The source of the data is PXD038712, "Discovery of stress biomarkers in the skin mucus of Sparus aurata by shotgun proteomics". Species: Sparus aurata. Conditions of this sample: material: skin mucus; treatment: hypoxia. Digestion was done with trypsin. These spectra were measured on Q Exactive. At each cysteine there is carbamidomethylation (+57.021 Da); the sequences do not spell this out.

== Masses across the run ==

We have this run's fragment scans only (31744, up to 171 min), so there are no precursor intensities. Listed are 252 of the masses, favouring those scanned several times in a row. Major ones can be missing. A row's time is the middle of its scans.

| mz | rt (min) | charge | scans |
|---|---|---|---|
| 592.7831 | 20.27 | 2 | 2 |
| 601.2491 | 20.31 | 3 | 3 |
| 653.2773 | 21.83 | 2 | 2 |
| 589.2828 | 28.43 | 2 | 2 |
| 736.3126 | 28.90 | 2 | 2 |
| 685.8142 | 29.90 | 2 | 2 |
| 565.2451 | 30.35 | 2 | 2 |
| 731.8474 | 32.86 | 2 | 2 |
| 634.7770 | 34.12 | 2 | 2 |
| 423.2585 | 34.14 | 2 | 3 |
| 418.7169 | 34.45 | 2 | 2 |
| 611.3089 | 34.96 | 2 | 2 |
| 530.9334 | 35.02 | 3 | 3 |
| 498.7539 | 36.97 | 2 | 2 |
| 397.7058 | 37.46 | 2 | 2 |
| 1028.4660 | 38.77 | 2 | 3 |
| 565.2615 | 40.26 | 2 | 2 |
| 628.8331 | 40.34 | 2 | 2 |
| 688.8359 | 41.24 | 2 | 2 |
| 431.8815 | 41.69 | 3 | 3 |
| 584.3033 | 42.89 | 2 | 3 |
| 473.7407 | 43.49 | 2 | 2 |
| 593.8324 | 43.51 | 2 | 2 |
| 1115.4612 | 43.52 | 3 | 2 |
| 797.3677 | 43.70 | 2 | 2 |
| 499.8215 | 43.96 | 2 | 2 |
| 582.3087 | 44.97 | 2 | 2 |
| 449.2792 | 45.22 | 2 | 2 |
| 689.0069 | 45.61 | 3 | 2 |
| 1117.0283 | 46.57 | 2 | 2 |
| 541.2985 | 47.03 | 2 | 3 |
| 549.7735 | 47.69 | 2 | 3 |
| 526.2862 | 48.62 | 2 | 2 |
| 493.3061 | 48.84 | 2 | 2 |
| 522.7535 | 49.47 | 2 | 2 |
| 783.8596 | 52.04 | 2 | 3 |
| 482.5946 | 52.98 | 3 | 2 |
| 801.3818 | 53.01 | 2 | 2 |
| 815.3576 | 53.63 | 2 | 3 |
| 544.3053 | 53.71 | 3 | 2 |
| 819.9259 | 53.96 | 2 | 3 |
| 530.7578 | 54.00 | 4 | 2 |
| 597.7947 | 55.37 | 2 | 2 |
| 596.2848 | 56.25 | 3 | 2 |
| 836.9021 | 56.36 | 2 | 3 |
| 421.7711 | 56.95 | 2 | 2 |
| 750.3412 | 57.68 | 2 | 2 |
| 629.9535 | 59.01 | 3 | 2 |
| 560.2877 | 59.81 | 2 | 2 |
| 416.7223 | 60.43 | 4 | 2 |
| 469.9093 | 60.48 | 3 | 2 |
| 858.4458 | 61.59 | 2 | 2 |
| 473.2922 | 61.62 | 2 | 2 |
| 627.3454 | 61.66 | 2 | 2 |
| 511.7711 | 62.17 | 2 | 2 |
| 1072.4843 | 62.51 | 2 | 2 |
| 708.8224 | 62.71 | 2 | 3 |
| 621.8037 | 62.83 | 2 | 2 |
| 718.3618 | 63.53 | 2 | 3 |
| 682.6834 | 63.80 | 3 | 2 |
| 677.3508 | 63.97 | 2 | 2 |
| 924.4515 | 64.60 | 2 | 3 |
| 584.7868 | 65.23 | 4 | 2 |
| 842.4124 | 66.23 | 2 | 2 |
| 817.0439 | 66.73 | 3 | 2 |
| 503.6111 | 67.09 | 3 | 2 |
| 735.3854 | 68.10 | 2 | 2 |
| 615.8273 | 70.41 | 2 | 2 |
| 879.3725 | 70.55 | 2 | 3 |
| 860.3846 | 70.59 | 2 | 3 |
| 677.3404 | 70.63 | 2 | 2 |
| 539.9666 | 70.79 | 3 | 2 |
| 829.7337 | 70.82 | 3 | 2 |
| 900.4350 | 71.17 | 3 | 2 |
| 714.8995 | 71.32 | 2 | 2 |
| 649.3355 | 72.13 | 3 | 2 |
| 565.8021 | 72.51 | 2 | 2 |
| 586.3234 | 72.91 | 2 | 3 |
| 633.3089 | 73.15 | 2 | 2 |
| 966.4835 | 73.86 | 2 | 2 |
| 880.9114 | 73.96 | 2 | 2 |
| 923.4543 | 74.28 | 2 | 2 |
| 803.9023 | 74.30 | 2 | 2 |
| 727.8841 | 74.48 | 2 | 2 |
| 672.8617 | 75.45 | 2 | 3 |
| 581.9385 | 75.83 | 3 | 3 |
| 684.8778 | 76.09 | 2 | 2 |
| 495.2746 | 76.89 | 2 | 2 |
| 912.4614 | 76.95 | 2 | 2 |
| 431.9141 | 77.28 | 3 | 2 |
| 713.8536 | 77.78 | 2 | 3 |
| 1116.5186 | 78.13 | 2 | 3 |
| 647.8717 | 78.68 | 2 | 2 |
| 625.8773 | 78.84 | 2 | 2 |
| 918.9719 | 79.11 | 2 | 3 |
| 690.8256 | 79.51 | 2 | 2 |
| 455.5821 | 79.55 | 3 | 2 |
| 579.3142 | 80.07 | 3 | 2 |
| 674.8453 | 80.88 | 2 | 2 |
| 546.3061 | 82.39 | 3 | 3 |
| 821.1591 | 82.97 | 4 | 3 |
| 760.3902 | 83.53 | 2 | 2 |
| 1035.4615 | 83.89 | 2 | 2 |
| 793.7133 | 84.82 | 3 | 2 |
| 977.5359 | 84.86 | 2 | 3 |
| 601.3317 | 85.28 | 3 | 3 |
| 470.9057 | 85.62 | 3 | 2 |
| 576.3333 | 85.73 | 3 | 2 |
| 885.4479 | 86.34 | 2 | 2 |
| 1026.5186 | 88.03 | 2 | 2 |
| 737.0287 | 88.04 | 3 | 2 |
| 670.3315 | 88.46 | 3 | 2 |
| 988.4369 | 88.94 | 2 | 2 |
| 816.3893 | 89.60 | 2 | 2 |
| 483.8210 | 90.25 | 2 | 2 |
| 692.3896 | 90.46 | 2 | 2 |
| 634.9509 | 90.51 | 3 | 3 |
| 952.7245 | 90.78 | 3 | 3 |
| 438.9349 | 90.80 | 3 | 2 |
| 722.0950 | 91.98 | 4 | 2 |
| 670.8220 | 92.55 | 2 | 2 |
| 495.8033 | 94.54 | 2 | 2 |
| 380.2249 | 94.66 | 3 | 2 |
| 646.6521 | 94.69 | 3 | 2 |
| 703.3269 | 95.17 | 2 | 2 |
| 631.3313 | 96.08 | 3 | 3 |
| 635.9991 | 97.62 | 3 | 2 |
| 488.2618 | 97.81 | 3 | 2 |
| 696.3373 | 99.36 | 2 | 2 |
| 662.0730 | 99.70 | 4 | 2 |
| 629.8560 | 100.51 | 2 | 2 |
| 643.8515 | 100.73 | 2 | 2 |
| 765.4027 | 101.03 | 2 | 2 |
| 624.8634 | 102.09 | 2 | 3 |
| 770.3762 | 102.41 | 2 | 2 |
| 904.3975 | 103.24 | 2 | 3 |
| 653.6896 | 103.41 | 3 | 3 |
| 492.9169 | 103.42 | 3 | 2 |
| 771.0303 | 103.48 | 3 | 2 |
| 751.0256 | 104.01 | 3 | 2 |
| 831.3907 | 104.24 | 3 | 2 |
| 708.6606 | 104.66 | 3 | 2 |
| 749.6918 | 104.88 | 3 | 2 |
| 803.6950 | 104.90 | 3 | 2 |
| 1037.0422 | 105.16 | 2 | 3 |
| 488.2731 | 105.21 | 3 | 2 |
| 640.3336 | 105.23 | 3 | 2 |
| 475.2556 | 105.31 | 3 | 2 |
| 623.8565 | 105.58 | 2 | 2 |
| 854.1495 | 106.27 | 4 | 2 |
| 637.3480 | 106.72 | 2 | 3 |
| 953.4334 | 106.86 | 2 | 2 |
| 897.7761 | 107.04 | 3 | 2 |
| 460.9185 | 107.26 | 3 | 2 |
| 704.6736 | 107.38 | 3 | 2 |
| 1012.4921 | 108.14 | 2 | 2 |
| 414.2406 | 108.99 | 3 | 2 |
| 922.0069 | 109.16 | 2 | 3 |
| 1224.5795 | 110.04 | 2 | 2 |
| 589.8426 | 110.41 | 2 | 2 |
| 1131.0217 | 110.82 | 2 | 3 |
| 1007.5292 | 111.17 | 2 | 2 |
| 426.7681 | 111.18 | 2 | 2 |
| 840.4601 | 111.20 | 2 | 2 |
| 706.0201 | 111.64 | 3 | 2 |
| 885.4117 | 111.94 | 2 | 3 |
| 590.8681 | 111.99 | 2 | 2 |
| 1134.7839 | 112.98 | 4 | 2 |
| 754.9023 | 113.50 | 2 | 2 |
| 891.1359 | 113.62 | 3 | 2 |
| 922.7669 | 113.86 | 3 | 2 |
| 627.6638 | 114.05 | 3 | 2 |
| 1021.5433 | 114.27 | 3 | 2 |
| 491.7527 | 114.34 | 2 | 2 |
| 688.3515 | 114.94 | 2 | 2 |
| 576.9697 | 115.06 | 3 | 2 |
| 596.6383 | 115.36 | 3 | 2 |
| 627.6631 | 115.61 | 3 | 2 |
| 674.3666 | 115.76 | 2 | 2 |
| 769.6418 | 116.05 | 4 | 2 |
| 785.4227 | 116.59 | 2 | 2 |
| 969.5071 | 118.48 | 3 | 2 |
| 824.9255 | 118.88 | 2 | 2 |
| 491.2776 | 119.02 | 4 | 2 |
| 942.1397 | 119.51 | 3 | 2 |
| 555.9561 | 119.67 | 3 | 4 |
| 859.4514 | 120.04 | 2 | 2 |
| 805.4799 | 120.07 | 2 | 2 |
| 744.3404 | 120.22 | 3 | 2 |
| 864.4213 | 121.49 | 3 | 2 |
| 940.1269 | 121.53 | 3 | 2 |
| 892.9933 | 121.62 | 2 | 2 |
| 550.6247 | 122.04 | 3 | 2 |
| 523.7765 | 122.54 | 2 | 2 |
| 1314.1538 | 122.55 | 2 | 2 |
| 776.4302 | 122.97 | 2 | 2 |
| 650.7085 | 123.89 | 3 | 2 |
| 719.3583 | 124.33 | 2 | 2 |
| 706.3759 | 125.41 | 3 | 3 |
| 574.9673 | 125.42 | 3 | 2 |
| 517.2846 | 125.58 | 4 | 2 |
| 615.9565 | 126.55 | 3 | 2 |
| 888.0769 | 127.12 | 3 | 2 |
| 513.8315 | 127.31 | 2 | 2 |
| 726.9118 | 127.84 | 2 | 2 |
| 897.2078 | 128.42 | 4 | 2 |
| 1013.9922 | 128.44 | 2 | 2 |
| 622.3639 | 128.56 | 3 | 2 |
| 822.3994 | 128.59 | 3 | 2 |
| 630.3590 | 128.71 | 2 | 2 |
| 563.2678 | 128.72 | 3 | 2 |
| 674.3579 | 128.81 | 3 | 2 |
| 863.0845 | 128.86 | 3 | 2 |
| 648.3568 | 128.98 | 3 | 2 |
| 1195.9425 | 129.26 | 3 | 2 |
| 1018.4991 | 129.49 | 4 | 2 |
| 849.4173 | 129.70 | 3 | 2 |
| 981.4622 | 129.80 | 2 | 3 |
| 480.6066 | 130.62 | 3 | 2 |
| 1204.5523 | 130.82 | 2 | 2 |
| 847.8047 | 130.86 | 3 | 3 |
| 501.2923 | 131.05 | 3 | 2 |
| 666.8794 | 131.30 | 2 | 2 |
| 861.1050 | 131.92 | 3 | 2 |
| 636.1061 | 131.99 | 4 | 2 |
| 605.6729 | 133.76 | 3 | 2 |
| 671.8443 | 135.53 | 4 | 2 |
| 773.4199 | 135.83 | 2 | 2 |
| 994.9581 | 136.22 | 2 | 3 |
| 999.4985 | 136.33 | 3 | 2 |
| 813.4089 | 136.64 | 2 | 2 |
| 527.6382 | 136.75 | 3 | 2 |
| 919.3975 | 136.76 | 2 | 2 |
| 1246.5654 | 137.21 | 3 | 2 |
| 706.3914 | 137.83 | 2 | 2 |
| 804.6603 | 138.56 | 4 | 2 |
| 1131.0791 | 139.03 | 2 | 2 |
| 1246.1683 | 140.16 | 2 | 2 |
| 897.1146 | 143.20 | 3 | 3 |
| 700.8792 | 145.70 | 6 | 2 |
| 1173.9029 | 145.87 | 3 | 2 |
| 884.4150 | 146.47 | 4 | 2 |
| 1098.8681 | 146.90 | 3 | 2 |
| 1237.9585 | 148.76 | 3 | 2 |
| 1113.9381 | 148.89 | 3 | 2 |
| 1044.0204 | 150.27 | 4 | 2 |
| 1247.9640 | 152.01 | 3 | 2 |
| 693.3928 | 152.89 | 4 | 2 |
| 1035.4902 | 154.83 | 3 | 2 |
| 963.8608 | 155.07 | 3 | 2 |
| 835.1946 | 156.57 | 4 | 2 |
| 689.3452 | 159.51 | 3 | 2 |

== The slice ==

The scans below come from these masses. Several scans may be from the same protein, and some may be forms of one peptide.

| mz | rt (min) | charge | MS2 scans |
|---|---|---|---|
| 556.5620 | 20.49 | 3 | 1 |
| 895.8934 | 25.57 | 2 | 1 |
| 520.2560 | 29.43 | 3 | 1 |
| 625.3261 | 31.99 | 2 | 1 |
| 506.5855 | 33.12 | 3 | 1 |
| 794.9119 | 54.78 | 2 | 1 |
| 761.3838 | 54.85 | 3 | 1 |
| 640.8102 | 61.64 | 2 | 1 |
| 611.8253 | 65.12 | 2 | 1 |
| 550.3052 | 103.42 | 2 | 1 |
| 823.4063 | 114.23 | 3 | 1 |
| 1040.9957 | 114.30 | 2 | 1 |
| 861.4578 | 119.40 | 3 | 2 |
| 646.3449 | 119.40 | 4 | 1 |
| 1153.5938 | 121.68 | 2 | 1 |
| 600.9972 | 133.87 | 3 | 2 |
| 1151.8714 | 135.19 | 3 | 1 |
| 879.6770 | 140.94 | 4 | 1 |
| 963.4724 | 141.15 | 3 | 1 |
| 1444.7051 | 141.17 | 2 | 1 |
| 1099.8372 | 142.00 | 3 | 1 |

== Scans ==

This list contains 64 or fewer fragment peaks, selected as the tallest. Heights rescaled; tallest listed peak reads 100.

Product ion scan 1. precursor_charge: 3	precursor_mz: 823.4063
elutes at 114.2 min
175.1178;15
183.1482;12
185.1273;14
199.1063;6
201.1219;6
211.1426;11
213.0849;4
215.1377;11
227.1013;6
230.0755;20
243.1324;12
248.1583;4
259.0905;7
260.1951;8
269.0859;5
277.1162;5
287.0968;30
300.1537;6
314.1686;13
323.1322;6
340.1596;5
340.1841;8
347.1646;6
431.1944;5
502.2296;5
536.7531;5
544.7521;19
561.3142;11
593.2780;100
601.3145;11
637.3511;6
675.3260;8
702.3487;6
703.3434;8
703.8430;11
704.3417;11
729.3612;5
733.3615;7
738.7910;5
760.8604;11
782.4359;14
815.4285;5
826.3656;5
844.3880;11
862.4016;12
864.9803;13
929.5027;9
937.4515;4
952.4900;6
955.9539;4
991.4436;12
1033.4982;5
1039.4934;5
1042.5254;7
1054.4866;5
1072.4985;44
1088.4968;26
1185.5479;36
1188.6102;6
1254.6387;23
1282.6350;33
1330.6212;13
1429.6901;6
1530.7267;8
Fragment annotation: none
Suggested sequence: not identified

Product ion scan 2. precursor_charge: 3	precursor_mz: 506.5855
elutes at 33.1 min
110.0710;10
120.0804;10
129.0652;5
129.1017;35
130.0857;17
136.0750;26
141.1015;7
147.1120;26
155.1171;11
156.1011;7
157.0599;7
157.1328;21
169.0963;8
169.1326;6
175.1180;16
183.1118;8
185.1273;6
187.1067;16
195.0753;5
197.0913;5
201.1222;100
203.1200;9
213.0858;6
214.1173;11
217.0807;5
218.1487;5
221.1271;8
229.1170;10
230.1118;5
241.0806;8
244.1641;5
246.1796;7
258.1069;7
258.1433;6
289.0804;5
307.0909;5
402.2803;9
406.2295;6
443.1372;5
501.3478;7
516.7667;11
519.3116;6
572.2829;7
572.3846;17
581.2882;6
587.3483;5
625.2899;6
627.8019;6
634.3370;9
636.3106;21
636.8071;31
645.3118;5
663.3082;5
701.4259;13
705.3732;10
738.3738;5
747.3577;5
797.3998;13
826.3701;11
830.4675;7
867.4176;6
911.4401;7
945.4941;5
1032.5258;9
Fragment annotation: {"y1": 147.1120, "y2": 246.1796, "y3": 402.2803, "y4": 501.3478, "y5": 572.3846, "y6": 701.4259, "y7": 830.4675, "y8": 945.4941, "y9": 1032.5258, "y9++": 516.7667, "y10++": 581.2882, "y11++": 645.3118, "b2": 229.1170, "y1-H2O": 129.1017, "y1-NH3": 130.0857, "y10-H2O++": 572.2829, "y11-H2O++": 636.3106, "y11-NH3++": 636.8071, "a2": 201.1222, "internal-ES": 217.0807, "internal-QE-CO": 230.1118, "internal-QE": 258.1069}
Suggested sequence: DIQESDEEAVRVK
P(correct): 99%
Other candidates: none

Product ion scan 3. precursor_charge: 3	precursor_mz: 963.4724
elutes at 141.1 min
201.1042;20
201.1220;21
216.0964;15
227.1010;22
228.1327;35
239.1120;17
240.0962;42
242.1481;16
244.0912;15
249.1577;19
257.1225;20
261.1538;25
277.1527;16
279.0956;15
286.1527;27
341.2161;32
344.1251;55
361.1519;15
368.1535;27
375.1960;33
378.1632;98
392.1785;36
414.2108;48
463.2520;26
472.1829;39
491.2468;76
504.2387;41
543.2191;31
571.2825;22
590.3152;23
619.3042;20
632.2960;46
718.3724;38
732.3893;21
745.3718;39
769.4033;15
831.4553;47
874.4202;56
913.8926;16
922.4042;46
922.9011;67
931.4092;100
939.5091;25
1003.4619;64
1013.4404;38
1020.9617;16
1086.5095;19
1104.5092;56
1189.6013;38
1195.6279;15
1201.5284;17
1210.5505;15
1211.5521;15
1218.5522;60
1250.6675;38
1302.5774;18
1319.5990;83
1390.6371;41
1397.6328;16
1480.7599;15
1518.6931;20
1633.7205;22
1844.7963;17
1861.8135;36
Fragment annotation: {"y3": 375.1960, "y4": 504.2387, "y5": 632.2960, "y6": 745.3718, "y7": 874.4202, "y8": 1003.4619, "y9": 1104.5092, "y10": 1218.5522, "y11": 1319.5990, "y12": 1390.6371, "y13": 1518.6931, "y14": 1633.7205, "y16": 1861.8135, "y16++": 931.4092, "b3": 378.1632, "b4": 491.2468, "b5": 590.3152, "b6": 718.3724, "b7": 831.4553, "y2-H2O": 286.1527, "y10-NH3": 1201.5284, "y11-NH3": 1302.5774, "y16-NH3": 1844.7963, "y16-H2O++": 922.4042, "y16-NH3++": 922.9011, "y18-NH3++": 1020.9617, "a4": 463.2520, "internal-TN": 216.0964, "internal-VQ": 228.1327, "internal-QL": 242.1481, "internal-DQ": 244.0912, "internal-YI-CO": 249.1577, "internal-YI": 277.1527, "internal-DY": 279.0956, "internal-IVQ": 341.2161, "internal-PMD": 344.1251, "internal-DYI": 392.1785, "internal-PMDQ": 472.1829, "internal-PMDQA": 543.2191}
Suggested sequence: VDYIVQLPVPMDQATNTEELQEAER
P(correct): 99%
Other candidates: none
Probable co-eluting peptide: VWQVPEGGLTETLTEPEVILQGHTEK [z=3] - b3 414.2108, y5 571.2825, y11 1250.6675, y13 1480.7599

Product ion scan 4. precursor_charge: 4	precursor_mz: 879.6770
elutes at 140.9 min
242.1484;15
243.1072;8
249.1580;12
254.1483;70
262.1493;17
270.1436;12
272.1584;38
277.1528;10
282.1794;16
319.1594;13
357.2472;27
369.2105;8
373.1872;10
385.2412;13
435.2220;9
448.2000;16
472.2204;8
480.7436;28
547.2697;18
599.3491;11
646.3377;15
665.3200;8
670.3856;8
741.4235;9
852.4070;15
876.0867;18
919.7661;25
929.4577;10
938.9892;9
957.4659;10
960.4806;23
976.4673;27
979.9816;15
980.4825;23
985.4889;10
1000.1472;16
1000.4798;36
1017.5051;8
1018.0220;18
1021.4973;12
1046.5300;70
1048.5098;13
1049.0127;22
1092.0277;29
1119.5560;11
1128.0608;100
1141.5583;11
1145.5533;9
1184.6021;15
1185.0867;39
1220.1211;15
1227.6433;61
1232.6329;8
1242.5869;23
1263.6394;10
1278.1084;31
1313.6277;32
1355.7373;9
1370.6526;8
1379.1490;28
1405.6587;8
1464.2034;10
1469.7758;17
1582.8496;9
Fragment annotation: {"y2": 262.1493, "y8": 960.4806, "y8++": 480.7436, "y15++": 929.4577, "y16++": 979.9816, "y17++": 1048.5098, "y18++": 1092.0277, "y19++": 1141.5583, "y20++": 1185.0867, "y21++": 1242.5869, "y22++": 1278.1084, "y22+++": 852.4070, "y23++": 1313.6277, "y23+++": 876.0867, "y24++": 1379.1490, "y24+++": 919.7661, "y25+++": 957.4659, "y26++": 1464.2034, "y26+++": 976.4673, "y27+++": 1000.1472, "b22++": 1128.0608, "b3-H2O": 282.1794, "b4-H2O": 369.2105, "internal-LQ": 242.1484, "internal-MAGI": 373.1872, "y16++ isotope": 980.4825, "y27+++ isotope": 1000.4798, "y17++ isotope": 1049.0127}
Suggested sequence: VSLSMAGIMAADSVSHTLQVQQWDGEVRQESR
P(correct): 99%
Other candidates: none

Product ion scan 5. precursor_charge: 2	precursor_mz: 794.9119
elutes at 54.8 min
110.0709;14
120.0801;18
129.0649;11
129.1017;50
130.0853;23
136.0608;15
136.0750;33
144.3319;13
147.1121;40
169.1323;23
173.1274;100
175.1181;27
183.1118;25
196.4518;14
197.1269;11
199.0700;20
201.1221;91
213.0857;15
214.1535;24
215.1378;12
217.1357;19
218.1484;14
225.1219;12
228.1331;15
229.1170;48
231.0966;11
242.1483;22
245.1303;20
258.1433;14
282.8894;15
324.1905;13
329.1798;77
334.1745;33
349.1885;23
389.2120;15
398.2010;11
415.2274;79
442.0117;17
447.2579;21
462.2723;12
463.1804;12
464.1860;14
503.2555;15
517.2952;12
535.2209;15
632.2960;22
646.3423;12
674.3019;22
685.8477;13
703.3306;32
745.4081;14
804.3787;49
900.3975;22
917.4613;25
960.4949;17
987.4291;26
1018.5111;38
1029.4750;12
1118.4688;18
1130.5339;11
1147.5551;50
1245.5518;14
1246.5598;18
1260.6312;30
Fragment annotation: {"y1": 147.1121, "y3": 389.2120, "y4": 503.2555, "y5": 632.2960, "y6": 703.3306, "y7": 804.3787, "y8": 917.4613, "y9": 1018.5111, "y10": 1147.5551, "y11": 1260.6312, "b2": 201.1221, "b3": 329.1798, "y1-H2O": 129.1017, "y1-NH3": 130.0853, "y2-NH3": 258.1433, "y10-NH3": 1130.5339, "y12-H2O++": 685.8477, "b2-H2O": 183.1118, "a2": 173.1274, "internal-TL-H2O": 197.1269, "internal-ET-H2O": 213.0857, "internal-QI-CO": 214.1535, "internal-TL": 215.1378, "internal-VQ": 228.1331, "internal-ET": 231.0966, "internal-QI": 242.1483}
Suggested sequence: TVQIETLTAENNQK
P(correct): 99%
Other candidates: none

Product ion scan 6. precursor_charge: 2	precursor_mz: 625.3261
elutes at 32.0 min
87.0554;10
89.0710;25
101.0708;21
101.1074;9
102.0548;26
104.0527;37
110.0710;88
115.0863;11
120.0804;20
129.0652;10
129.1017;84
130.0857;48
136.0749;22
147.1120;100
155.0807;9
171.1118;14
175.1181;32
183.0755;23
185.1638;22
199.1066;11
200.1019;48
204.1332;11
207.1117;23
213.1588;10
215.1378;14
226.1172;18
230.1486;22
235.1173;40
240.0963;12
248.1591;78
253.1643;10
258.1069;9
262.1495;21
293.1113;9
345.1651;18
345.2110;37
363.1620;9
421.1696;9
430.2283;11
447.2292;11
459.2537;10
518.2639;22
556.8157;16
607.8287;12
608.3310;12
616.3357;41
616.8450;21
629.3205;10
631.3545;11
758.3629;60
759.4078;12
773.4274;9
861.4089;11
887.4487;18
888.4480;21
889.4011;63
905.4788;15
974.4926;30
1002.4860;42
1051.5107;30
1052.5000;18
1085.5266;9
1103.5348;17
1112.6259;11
Fragment annotation: {"y1": 147.1120, "y2": 248.1591, "b5": 629.3205, "b6": 758.3629, "b7": 889.4011, "b8": 1002.4860, "b9": 1103.5348, "y1-H2O": 129.1017, "y1-NH3": 130.0857, "y2-H2O": 230.1486, "b2-NH3": 253.1643, "b9-H2O": 1085.5266, "a7": 861.4089, "a8": 974.4926, "imm. K": 101.1074, "imm. E": 102.0548, "imm. M": 104.0527}
Suggested sequence: LRETEEMLTK
P(correct): 99%
Other candidates: none
Probable co-eluting peptide: HPQTITLNPTK [z=2] - b2 235.1173, y3 345.2110, y4 459.2537, b8 905.4788, y10 1112.6259

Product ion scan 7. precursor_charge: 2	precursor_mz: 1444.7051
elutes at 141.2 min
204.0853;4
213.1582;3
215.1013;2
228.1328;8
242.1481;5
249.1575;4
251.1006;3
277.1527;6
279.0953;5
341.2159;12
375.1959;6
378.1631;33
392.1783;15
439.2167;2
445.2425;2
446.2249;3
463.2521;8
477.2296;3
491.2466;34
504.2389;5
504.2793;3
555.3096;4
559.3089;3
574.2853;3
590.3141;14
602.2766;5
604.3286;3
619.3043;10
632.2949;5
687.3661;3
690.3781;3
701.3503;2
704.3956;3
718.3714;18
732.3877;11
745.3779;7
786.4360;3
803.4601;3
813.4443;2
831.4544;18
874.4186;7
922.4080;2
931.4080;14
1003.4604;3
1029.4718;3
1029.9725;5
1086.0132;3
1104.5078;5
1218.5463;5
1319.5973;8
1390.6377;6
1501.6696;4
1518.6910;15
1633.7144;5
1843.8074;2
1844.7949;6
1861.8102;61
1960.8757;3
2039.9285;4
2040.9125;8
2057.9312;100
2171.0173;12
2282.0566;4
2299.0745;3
The same neutral mass as scan 3, at another charge and at about the same time. The peaks in common include scan 3's y9, y10, y11, y12, y13, y14, y16 and y16++.
Fragment annotation: {"y3": 375.1959, "y4": 504.2389, "y5": 632.2949, "y6": 745.3779, "y7": 874.4186, "y8": 1003.4604, "y9": 1104.5078, "y10": 1218.5463, "y11": 1319.5973, "y12": 1390.6377, "y13": 1518.6910, "y14": 1633.7144, "y16": 1861.8102, "y16++": 931.4080, "y17": 1960.8757, "y18": 2057.9312, "y18++": 1029.4718, "y19": 2171.0173, "y19++": 1086.0132, "y20": 2299.0745, "b2": 215.1013, "b3": 378.1631, "b4": 491.2466, "b5": 590.3141, "b6": 718.3714, "b7": 831.4544, "y13-NH3": 1501.6696, "y16-H2O": 1843.8074, "y16-NH3": 1844.7949, "y16-H2O++": 922.4080, "y18-H2O": 2039.9285, "y18-NH3": 2040.9125, "y20-NH3": 2282.0566, "b6-NH3": 701.3503, "b7-H2O": 813.4443, "a4": 463.2521, "a6": 690.3781, "a7": 803.4601, "internal-IV": 213.1582, "internal-VQ": 228.1328, "internal-QL": 242.1481, "internal-YI-CO": 249.1575, "internal-DY-CO": 251.1006, "internal-YI": 277.1527, "internal-DY": 279.0953, "internal-IVQ": 341.2159, "internal-DYI": 392.1783, "internal-YIVQ": 504.2793, "y18++ isotope": 1029.9725}
Suggested sequence: VDYIVQLPVPMDQATNTEELQEAER
P(correct): 99%
Other candidates: none

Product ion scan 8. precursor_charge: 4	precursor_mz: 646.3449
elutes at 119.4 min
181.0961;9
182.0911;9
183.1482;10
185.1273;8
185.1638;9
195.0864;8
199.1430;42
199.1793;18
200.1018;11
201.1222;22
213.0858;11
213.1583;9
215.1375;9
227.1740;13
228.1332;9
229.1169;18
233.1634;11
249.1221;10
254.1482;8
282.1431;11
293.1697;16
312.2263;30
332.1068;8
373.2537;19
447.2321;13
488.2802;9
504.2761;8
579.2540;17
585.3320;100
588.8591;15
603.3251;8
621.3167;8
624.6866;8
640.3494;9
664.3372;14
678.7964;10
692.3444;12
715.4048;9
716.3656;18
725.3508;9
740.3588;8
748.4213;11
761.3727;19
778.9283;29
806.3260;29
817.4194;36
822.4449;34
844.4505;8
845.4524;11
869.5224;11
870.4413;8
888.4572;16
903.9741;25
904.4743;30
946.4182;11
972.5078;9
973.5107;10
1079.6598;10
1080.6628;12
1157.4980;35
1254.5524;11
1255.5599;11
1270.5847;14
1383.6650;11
Fragment annotation: {"y3": 373.2537, "y4": 488.2802, "y5": 585.3320, "y5++": 293.1697, "y6": 716.3656, "y7": 817.4194, "y8": 888.4572, "b2": 199.1430, "b3": 312.2263, "y8-H2O": 870.4413, "internal-SED": 332.1068, "internal-PDRQEV": 725.3508}
Suggested sequence: VVILPDRQEVTSEDLATMPDVVR
P(correct): 90%
Other candidates: none
Probable co-eluting peptide: GHVDALAPTVQELANLER [z=3] - b2 195.0864, b7 664.3372, y6 715.4048, y7 844.4505, y8 972.5078

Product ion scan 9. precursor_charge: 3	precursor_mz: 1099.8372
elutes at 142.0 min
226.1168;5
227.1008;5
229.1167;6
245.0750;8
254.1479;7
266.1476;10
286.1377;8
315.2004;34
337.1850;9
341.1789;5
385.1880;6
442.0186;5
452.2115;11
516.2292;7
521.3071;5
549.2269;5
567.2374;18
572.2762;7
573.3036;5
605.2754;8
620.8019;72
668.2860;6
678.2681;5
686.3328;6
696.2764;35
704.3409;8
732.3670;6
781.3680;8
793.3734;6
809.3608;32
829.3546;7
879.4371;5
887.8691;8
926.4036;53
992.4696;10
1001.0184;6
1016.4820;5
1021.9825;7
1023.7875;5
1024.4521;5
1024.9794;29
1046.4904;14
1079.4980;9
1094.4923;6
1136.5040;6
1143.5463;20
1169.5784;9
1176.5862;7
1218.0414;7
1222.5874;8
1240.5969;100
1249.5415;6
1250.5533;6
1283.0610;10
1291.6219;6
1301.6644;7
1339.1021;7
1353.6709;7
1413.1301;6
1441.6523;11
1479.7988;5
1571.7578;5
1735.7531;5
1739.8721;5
Fragment annotation: {"y3": 315.2004, "y10": 1046.4904, "y11": 1143.5463, "y11++": 572.2762, "y12": 1240.5969, "y12++": 620.8019, "y13": 1353.6709, "y20++": 1024.9794, "b6": 605.2754, "b7": 704.3409, "b12": 1249.5415, "y12-H2O": 1222.5874, "b3-H2O": 254.1479, "b4-H2O": 385.1880, "b7-H2O": 686.3328, "internal-EP": 227.1008, "internal-ED": 245.0750, "internal-PPA": 266.1476, "internal-PPAA": 337.1850, "internal-PPAAD": 452.2115, "internal-PPAADD": 567.2374, "b12 isotope": 1250.5533}
Suggested sequence: ASLMAMVTEDAEPPAADDELPPGTEELSDPAK
P(correct): 90%
Other candidates: none

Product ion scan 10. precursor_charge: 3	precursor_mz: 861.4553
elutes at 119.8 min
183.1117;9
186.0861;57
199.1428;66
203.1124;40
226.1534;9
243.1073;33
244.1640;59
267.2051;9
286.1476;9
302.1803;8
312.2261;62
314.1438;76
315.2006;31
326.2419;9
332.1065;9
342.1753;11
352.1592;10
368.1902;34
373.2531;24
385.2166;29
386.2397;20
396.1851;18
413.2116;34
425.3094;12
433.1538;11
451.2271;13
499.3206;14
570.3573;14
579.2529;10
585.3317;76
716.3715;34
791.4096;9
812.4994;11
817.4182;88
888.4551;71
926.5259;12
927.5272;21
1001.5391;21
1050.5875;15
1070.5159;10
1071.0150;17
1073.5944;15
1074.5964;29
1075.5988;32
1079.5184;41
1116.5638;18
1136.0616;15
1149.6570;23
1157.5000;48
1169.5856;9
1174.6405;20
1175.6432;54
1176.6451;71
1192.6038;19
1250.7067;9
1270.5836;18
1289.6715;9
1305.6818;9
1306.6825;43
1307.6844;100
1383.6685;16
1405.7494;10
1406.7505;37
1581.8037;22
The same neutral mass as scan 8, in a different charge state and at about the same time. The peaks in common include scan 8's b2, b3, y3, y5, y6, y7 and y8.
Fragment annotation: {"y3": 373.2531, "y5": 585.3317, "y6": 716.3715, "y7": 817.4182, "y8": 888.4551, "y9": 1001.5391, "y10": 1116.5638, "y19++": 1079.5184, "y20++": 1136.0616, "y21++": 1192.6038, "b2": 199.1428, "b3": 312.2261, "b4": 425.3094, "b9": 1050.5875, "b10": 1149.6570, "b11": 1250.7067, "b14": 1581.8037, "b14++": 791.4096, "y19-H2O++": 1070.5159, "y19-NH3++": 1071.0150, "internal-VIL": 326.2419, "internal-SED": 332.1065, "internal-TSED": 433.1538}
Suggested sequence: VVILPDRQEVTSEDLATMPDVVR
P(correct): 99%
Other candidates: none

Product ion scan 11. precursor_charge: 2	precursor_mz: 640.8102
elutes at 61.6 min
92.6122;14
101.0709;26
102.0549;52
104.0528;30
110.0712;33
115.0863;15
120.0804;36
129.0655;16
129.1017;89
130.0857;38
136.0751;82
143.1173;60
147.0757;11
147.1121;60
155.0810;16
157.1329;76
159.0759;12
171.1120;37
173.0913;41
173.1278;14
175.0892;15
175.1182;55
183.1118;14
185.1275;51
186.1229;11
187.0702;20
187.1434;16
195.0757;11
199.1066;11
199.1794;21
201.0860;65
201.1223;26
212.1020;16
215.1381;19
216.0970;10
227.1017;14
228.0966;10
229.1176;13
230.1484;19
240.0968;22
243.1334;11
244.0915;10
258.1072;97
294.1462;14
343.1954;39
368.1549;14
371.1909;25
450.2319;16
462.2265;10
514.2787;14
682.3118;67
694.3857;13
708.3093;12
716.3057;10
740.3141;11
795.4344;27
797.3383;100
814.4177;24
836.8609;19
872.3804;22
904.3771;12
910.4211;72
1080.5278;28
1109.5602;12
Fragment annotation: {"y1": 175.1182, "y4": 462.2265, "y6": 682.3118, "y7": 797.3383, "y8": 910.4211, "y10": 1080.5278, "b2": 201.0860, "b3": 258.1072, "b4": 371.1909, "b3-H2O": 240.0968, "a2": 173.0913, "a4": 343.1954, "imm. E": 102.0549, "imm. Y": 136.0751}
Suggested sequence: AEGLIDGYTGER
P(correct): 99%
Other candidates: none

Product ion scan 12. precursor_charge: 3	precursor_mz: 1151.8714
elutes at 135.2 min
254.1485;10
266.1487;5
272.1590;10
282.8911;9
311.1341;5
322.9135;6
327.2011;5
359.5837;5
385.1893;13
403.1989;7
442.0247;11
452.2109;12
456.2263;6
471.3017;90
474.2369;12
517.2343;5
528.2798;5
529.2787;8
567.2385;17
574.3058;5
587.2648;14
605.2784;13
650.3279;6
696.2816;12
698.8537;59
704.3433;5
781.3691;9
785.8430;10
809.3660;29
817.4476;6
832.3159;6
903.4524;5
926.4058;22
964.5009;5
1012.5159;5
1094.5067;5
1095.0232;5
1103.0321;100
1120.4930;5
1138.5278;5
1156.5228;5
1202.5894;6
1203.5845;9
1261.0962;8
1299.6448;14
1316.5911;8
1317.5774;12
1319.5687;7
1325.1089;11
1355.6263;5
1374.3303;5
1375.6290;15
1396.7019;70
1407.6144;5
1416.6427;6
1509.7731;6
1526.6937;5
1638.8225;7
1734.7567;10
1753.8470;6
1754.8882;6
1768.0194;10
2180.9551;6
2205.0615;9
Relative to scan 9, the neutral mass is about 156.10 Da heavier. Recurring here: scan 9's b6 and b7. Moved by the same mass, divided by the ion's charge: that scan's y3 to 471.3017 (y4 here), y10 to 1202.5894 (y11 here), y11 to 1299.6448 (y12 here), y11++ to 650.3279 (y12++ here), y12 to 1396.7019 (y13 here).
Fragment annotation: {"y4": 471.3017, "y11": 1202.5894, "y12": 1299.6448, "y12++": 650.3279, "y13": 1396.7019, "y13++": 698.8537, "y14": 1509.7731, "y15": 1638.8225, "y16": 1753.8470, "y21": 2205.0615, "y21++": 1103.0321, "y25++": 1325.1089, "y26++": 1375.6290, "b3": 272.1590, "b4": 403.1989, "b5": 474.2369, "b6": 605.2784, "b7": 704.3433, "b11": 1120.4930, "y21-NH3++": 1094.5067, "y25-NH3++": 1316.5911, "y27-NH3++": 1416.6427, "b3-H2O": 254.1485, "b4-H2O": 385.1893, "b5-H2O": 456.2263, "b6-H2O": 587.2648, "internal-PPA": 266.1487, "internal-PPAAD": 452.2109, "internal-PPAADD": 567.2385, "y11 isotope": 1203.5845}
Suggested sequence: ASLMAMVTEDAEPPAADDELPPGTEELSDPAKR
P(correct): 90%
Other candidates: none

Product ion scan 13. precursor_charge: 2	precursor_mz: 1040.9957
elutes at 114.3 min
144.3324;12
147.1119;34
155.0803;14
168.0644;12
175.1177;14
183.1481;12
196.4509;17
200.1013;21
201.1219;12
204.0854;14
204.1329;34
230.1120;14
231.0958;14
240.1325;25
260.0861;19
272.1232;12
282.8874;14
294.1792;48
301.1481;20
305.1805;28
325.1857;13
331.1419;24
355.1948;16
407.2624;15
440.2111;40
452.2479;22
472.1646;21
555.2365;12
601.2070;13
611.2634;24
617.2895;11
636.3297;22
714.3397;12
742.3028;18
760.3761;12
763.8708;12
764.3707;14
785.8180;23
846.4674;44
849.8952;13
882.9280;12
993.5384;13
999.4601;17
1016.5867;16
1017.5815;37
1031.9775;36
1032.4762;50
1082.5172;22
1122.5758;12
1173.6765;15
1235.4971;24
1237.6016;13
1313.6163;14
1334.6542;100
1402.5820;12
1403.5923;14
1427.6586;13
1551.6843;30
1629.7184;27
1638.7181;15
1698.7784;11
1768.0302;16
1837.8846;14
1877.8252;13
Fragment annotation: {"y1": 147.1119, "y2": 204.1329, "y3": 305.1805, "y4": 452.2479, "y6": 714.3397, "y9": 999.4601, "y12": 1313.6163, "y13": 1427.6586, "y14++": 763.8708, "y16": 1698.7784, "y16++": 849.8952, "b5": 440.2111, "b6": 555.2365, "b11": 1082.5172, "b16": 1629.7184, "b18": 1877.8252, "a2": 155.0803, "parent-H2O++": 1031.9775, "parent-NH3++": 1032.4762, "internal-VGD": 272.1232, "y14++ isotope": 764.3707}
Suggested sequence: (-17.03)-QATVGDVNTGRPGMFDFTGK
P(correct): 98%
Other candidates: none
Probable co-eluting peptide: ETSGDEKPDEFPINDIFK [z=2] - b2 231.0958, y2 294.1792, y3 407.2624, y5 636.3297, y7 846.4674, y8 993.5384, y9 1122.5758, b11 1235.4971, y10 1237.6016, y11 1334.6542

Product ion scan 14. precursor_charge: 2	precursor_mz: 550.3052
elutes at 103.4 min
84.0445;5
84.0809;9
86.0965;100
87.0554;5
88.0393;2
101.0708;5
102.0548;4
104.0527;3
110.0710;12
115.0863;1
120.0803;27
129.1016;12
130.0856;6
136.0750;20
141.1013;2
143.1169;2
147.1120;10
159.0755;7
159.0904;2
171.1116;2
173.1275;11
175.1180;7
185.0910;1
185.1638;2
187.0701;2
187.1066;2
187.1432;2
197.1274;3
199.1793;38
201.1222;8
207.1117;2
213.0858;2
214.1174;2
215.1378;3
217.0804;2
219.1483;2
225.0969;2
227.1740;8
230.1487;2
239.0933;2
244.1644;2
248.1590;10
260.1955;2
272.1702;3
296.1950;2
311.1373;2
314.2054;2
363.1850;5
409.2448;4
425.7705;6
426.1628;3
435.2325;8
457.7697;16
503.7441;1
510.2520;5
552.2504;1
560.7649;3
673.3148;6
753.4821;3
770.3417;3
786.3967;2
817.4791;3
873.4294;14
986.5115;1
Fragment annotation: {"y1": 147.1120, "y2": 248.1590, "y3": 363.1850, "y4": 510.2520, "y5": 673.3148, "y6": 786.3967, "y7": 873.4294, "y8": 986.5115, "b2": 227.1740, "b3": 314.2054, "y1-H2O": 129.1016, "y1-NH3": 130.0856, "y2-H2O": 230.1487, "b3-H2O": 296.1950, "a2": 199.1793, "internal-IS-CO": 173.1275, "internal-IS": 201.1222, "internal-DT": 217.0804, "internal-YF": 311.1373, "internal-YFD": 426.1628, "imm. K-NH3": 84.0809, "imm. L/I": 86.0965, "imm. D": 88.0393, "imm. F": 120.0803, "imm. Y": 136.0750}
Suggested sequence: LISLYFDTK
P(correct): 99%
Other candidates: none

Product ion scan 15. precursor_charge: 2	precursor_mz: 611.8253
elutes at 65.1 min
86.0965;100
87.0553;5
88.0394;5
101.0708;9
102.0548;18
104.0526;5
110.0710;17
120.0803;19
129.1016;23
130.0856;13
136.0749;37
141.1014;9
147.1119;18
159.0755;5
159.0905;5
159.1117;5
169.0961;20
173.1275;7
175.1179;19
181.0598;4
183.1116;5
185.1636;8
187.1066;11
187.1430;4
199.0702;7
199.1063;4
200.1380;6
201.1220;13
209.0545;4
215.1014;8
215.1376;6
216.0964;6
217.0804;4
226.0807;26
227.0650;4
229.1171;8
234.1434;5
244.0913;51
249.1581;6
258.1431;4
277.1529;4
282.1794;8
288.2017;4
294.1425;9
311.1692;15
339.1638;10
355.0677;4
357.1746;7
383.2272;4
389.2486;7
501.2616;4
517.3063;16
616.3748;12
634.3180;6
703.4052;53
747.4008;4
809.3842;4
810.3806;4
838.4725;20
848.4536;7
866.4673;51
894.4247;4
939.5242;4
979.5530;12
Fragment annotation: {"y1": 175.1179, "y2": 288.2017, "y3": 389.2486, "y4": 517.3063, "y5": 616.3748, "y6": 703.4052, "y7": 866.4673, "y8": 979.5530, "b2": 244.0913, "b3": 357.1746, "y7-H2O": 848.4536, "b2-H2O": 226.0807, "b2-NH3": 227.0650, "b3-H2O": 339.1638, "a1": 102.0548, "a2": 216.0964, "internal-SV-CO": 159.1117, "internal-SV-H2O": 169.0961, "internal-SV": 187.1066, "internal-TL-CO": 187.1430, "internal-TL": 215.1376, "internal-IY-CO": 249.1581, "internal-IY": 277.1529, "imm. L/I": 86.0965, "imm. N": 87.0553, "imm. Q": 101.0708, "imm. Y": 136.0749}
Suggested sequence: ENIYSVQTLR
P(correct): 99%
Other candidates: none

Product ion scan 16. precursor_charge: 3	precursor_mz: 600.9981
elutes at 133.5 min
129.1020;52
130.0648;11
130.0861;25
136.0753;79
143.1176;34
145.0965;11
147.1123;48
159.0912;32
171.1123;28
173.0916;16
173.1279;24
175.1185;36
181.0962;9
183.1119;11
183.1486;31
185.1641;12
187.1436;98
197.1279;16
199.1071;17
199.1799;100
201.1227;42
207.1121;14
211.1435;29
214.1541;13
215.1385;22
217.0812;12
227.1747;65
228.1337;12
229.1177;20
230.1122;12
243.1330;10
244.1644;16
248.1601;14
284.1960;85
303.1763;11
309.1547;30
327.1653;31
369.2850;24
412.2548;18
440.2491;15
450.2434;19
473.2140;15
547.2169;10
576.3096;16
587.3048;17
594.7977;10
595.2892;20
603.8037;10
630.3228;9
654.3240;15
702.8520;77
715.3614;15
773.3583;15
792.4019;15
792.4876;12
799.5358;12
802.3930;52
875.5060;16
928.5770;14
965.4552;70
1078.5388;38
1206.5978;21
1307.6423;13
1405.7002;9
Fragment annotation: {"y1": 175.1185, "y2": 303.1763, "y3": 450.2434, "y4": 587.3048, "y5": 715.3614, "y6": 802.3930, "y7": 965.4552, "y8": 1078.5388, "y9": 1206.5978, "y9++": 603.8037, "y10": 1307.6423, "y10++": 654.3240, "y11++": 702.8520, "b2": 227.1747, "b3": 284.1960, "y9-H2O++": 594.7977, "y9-NH3++": 595.2892, "a2": 199.1799, "internal-LG-CO": 143.1176, "internal-LG": 171.1123, "internal-PT-H2O": 181.0962, "internal-IP-CO": 183.1486, "internal-PT": 199.1071, "internal-IP": 211.1435, "internal-TQ": 230.1122, "internal-PTQ-H2O": 309.1547, "internal-PTQ": 327.1653, "internal-IPTQ": 440.2491, "imm. Y": 136.0753}
Suggested sequence: ILGIPTQLYSQHFQR
P(correct): 99%
Other candidates: none

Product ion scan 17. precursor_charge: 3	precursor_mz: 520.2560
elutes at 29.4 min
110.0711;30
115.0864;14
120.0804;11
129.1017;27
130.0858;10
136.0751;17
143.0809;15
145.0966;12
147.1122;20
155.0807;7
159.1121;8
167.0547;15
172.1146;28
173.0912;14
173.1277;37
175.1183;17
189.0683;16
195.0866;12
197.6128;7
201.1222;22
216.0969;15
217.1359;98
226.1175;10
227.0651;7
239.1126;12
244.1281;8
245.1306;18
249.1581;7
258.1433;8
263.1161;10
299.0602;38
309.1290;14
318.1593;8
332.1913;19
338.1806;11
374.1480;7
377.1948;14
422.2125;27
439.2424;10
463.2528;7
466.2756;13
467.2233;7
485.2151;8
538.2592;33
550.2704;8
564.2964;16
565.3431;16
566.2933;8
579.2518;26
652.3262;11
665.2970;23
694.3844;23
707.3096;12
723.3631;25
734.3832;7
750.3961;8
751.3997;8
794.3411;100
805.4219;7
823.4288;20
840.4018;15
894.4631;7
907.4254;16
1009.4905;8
Fragment annotation: {"y1": 147.1122, "y3": 466.2756, "y4": 565.3431, "y5": 694.3844, "y6": 823.4288, "y7": 894.4631, "y8": 1009.4905, "b2": 195.0866, "b3": 309.1290, "b4": 422.2125, "b5": 550.2704, "b6": 665.2970, "y1-H2O": 129.1017, "y1-NH3": 130.0858, "y6-H2O": 805.4219, "imm. H": 110.0711, "imm. Y": 136.0751}
Suggested sequence: HGNIQDAEEVYRK
P(correct): 99%
Other candidates: none

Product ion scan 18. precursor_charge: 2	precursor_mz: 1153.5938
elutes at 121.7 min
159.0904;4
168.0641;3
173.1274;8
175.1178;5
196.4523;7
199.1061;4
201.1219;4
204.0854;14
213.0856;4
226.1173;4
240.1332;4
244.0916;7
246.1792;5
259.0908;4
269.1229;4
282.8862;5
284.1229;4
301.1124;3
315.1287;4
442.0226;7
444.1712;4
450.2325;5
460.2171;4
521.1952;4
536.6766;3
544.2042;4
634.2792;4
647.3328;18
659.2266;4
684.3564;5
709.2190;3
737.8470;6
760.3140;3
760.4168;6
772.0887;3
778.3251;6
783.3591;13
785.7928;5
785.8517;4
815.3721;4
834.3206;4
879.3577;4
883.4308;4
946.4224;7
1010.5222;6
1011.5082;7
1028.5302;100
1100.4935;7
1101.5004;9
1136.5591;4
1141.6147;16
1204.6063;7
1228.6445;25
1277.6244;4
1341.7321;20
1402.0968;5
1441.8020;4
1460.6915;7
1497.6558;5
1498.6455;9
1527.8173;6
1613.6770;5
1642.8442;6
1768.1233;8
Fragment annotation: none
Suggested sequence: none found
Part of the spectrum fits: GSLGYGQDSVLSLPGNIGTQDVK [z=2] - y2 246.1792, y6 647.3328, y7 760.4168, y10 1028.5302, y11 1141.6147, y13 1341.7321

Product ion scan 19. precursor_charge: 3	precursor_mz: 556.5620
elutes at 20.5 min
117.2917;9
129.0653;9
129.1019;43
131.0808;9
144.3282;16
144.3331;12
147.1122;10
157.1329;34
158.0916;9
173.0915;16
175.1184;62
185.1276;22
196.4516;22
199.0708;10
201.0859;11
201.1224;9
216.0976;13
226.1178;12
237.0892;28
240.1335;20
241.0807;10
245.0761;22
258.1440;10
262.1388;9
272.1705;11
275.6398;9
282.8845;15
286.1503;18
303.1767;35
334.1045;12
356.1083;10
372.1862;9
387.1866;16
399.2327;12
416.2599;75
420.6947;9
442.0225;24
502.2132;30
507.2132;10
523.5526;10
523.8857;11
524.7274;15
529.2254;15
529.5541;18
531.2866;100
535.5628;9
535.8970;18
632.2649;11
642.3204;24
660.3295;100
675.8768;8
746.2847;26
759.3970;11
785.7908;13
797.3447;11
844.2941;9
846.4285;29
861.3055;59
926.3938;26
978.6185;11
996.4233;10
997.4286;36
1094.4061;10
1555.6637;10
Fragment annotation: {"y1": 175.1184, "y2": 303.1767, "y3": 416.2599, "y4": 531.2866, "y5": 660.3295, "b2": 258.1440, "b3": 387.1866, "b4": 502.2132, "b6": 746.2847, "b7": 861.3055, "y1-NH3": 158.0916, "y2-NH3": 286.1503, "y3-NH3": 399.2327, "y5-H2O": 642.3204, "b2-H2O": 240.1335, "internal-ED": 245.0761}
Suggested sequence: KEEDEDDM(+15.99)EDLQR
P(correct): 99%
Other candidates: none

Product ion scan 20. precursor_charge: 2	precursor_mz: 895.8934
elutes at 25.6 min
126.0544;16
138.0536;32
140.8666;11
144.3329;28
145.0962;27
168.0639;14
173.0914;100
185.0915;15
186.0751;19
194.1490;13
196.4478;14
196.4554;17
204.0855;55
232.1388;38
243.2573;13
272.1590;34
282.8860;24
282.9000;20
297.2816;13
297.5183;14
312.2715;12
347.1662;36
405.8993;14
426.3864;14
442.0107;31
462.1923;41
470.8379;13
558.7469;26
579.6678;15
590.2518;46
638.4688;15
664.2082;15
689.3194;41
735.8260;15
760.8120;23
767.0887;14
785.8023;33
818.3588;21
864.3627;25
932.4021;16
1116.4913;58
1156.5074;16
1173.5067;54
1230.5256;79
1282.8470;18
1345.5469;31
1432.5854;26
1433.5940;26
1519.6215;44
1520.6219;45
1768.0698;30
Fragment annotation: {"y2": 232.1388, "y3": 347.1662, "y4": 462.1923, "y5": 590.2518, "y6": 689.3194, "y7": 818.3588, "y8": 932.4021, "y10": 1116.4913, "y10++": 558.7469, "y11": 1173.5067, "y12": 1230.5256, "y13": 1345.5469, "y14": 1432.5854, "y15": 1519.6215, "b2": 173.0914, "b3": 272.1590, "a2": 145.0962, "internal-PS": 185.0915, "y14 isotope": 1433.5940, "y15 isotope": 1520.6219}
Suggested sequence: TAVSSDGGPSNEVQDDGR
P(correct): 99%
Other candidates: none

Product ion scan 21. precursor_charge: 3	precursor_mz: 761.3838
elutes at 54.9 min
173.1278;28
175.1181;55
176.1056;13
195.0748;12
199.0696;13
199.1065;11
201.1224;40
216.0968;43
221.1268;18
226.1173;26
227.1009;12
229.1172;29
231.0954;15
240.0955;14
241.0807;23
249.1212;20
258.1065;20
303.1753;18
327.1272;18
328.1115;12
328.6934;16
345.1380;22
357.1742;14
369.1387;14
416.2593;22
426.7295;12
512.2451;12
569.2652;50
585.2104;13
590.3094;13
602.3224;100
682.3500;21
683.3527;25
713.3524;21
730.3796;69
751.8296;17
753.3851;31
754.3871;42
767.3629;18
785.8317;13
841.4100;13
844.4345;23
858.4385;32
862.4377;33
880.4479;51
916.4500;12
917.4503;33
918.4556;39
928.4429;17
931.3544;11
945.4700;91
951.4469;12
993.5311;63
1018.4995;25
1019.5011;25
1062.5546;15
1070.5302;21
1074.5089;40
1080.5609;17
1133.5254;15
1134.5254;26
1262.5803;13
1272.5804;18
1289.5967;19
Fragment annotation: {"y1": 175.1181, "y2": 303.1753, "y3": 416.2593, "y5": 602.3224, "y6": 730.3796, "y7": 858.4385, "y8": 945.4700, "y9": 1074.5089, "y11": 1289.5967, "b2": 229.1172, "b3": 357.1742, "b7": 767.3629, "b8": 880.4479, "b9": 993.5311, "b10": 1080.5609, "y6-NH3": 713.3524, "y7-NH3": 841.4100, "y8-NH3": 928.4429, "y11-NH3": 1272.5804, "y18-H2O++": 1018.4995, "b8-H2O": 862.4377, "b10-H2O": 1062.5546, "a2": 201.1224, "internal-SQ": 216.0968, "internal-EQ-H2O": 240.0955, "internal-EQ": 258.1065, "internal-SQE-H2O": 327.1272, "internal-SQE": 345.1380}
Suggested sequence: VEQVSHSLISQESQQGELQR
P(correct): 99%
Other candidates: none
Probable co-eluting peptide: EEQDTYAIGSYSR [z=2] - y4 512.2451, y5 569.2652, y6 682.3500, y7 753.3851, y8 916.4500

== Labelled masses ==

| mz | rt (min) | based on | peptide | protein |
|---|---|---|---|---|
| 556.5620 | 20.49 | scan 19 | KEEDEDDM(+15.99)EDLQR | Charged multivesicular body protein 4Bb (A0A671VWL8) |
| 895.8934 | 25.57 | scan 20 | TAVSSDGGPSNEVQDDGR | AKAP9 |
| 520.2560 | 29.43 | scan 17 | HGNIQDAEEVYRK | PRPF39 |
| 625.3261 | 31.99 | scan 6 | LRETEEMLTK | Charged multivesicular body protein 4Bb (A0A671VWL8) |
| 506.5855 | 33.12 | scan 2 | DIQESDEEAVRVK | a variant or close relative of PSMD11 |
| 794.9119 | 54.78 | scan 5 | TVQIETLTAENNQK | AKAP9 |
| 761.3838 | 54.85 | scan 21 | VEQVSHSLISQESQQGELQR | AKAP9 |
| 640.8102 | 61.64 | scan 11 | AEGLIDGYTGER | AKAP9 |
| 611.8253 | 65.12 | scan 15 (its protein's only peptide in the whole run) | ENIYSVQTLR | EPN3 (rests on one peptide) |
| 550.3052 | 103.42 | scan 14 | LISLYFDTK | PSMD11 |
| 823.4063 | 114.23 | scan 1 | unlabelled | - |
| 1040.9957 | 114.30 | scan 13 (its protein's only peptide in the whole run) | (-17.03)-QATVGDVNTGRPGMFDFTGK | DBI (rests on one peptide) |
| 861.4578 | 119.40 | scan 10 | VVILPDRQEVTSEDLATMPDVVR | USP5 |
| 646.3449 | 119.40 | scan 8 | VVILPDRQEVTSEDLATMPDVVR | USP5 |
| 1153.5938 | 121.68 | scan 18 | unlabelled | - |
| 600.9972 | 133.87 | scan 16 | ILGIPTQLYSQHFQR | PRPF39 |
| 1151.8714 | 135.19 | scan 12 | ASLMAMVTEDAEPPAADDELPPGTEELSDPAKR | PRPF39 |
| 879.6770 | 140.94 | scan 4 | VSLSMAGIMAADSVSHTLQVQQWDGEVRQESR | USP5 |
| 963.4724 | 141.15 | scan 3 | VDYIVQLPVPMDQATNTEELQEAER | USP5 |
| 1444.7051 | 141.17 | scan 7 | VDYIVQLPVPMDQATNTEELQEAER | USP5 |
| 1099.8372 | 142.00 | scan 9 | ASLMAMVTEDAEPPAADDELPPGTEELSDPAK | PRPF39 |

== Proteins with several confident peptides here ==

- Scans 2 and 14: 2 peptides of Proteasome 26S subunit, non-ATPase 11b (PSMD11, A0A671XNT5) or of its close relatives.
- Scans 3, 4, 7, 8 and 10: 3 peptides of Ubiquitin carboxyl-terminal hydrolase (USP5, A0A671YFJ7). These scans cover residues 119-141, 144-175 and 480-504 of its 847 residues.
- Scans 5, 11, 20 and 21: 4 peptides of A-kinase anchoring protein 9 (AKAP9, A0A671W395). These scans cover residues 376-395, 628-641, 1027-1038 and 2242-2259 of its 2590 residues.
- Scans 6 and 19: 2 peptides of Charged multivesicular body protein 4Bb (LOC115585719, A0A671VWL8). These scans cover residues 27-36 and 204-216 of its 222 residues.
- Scans 9, 12, 16 and 17: 4 peptides of Pre-mRNA-processing factor 39 (PRPF39, A0A671YNW2). These scans cover residues 251-263, 341-355 and 384-416 of its 795 residues.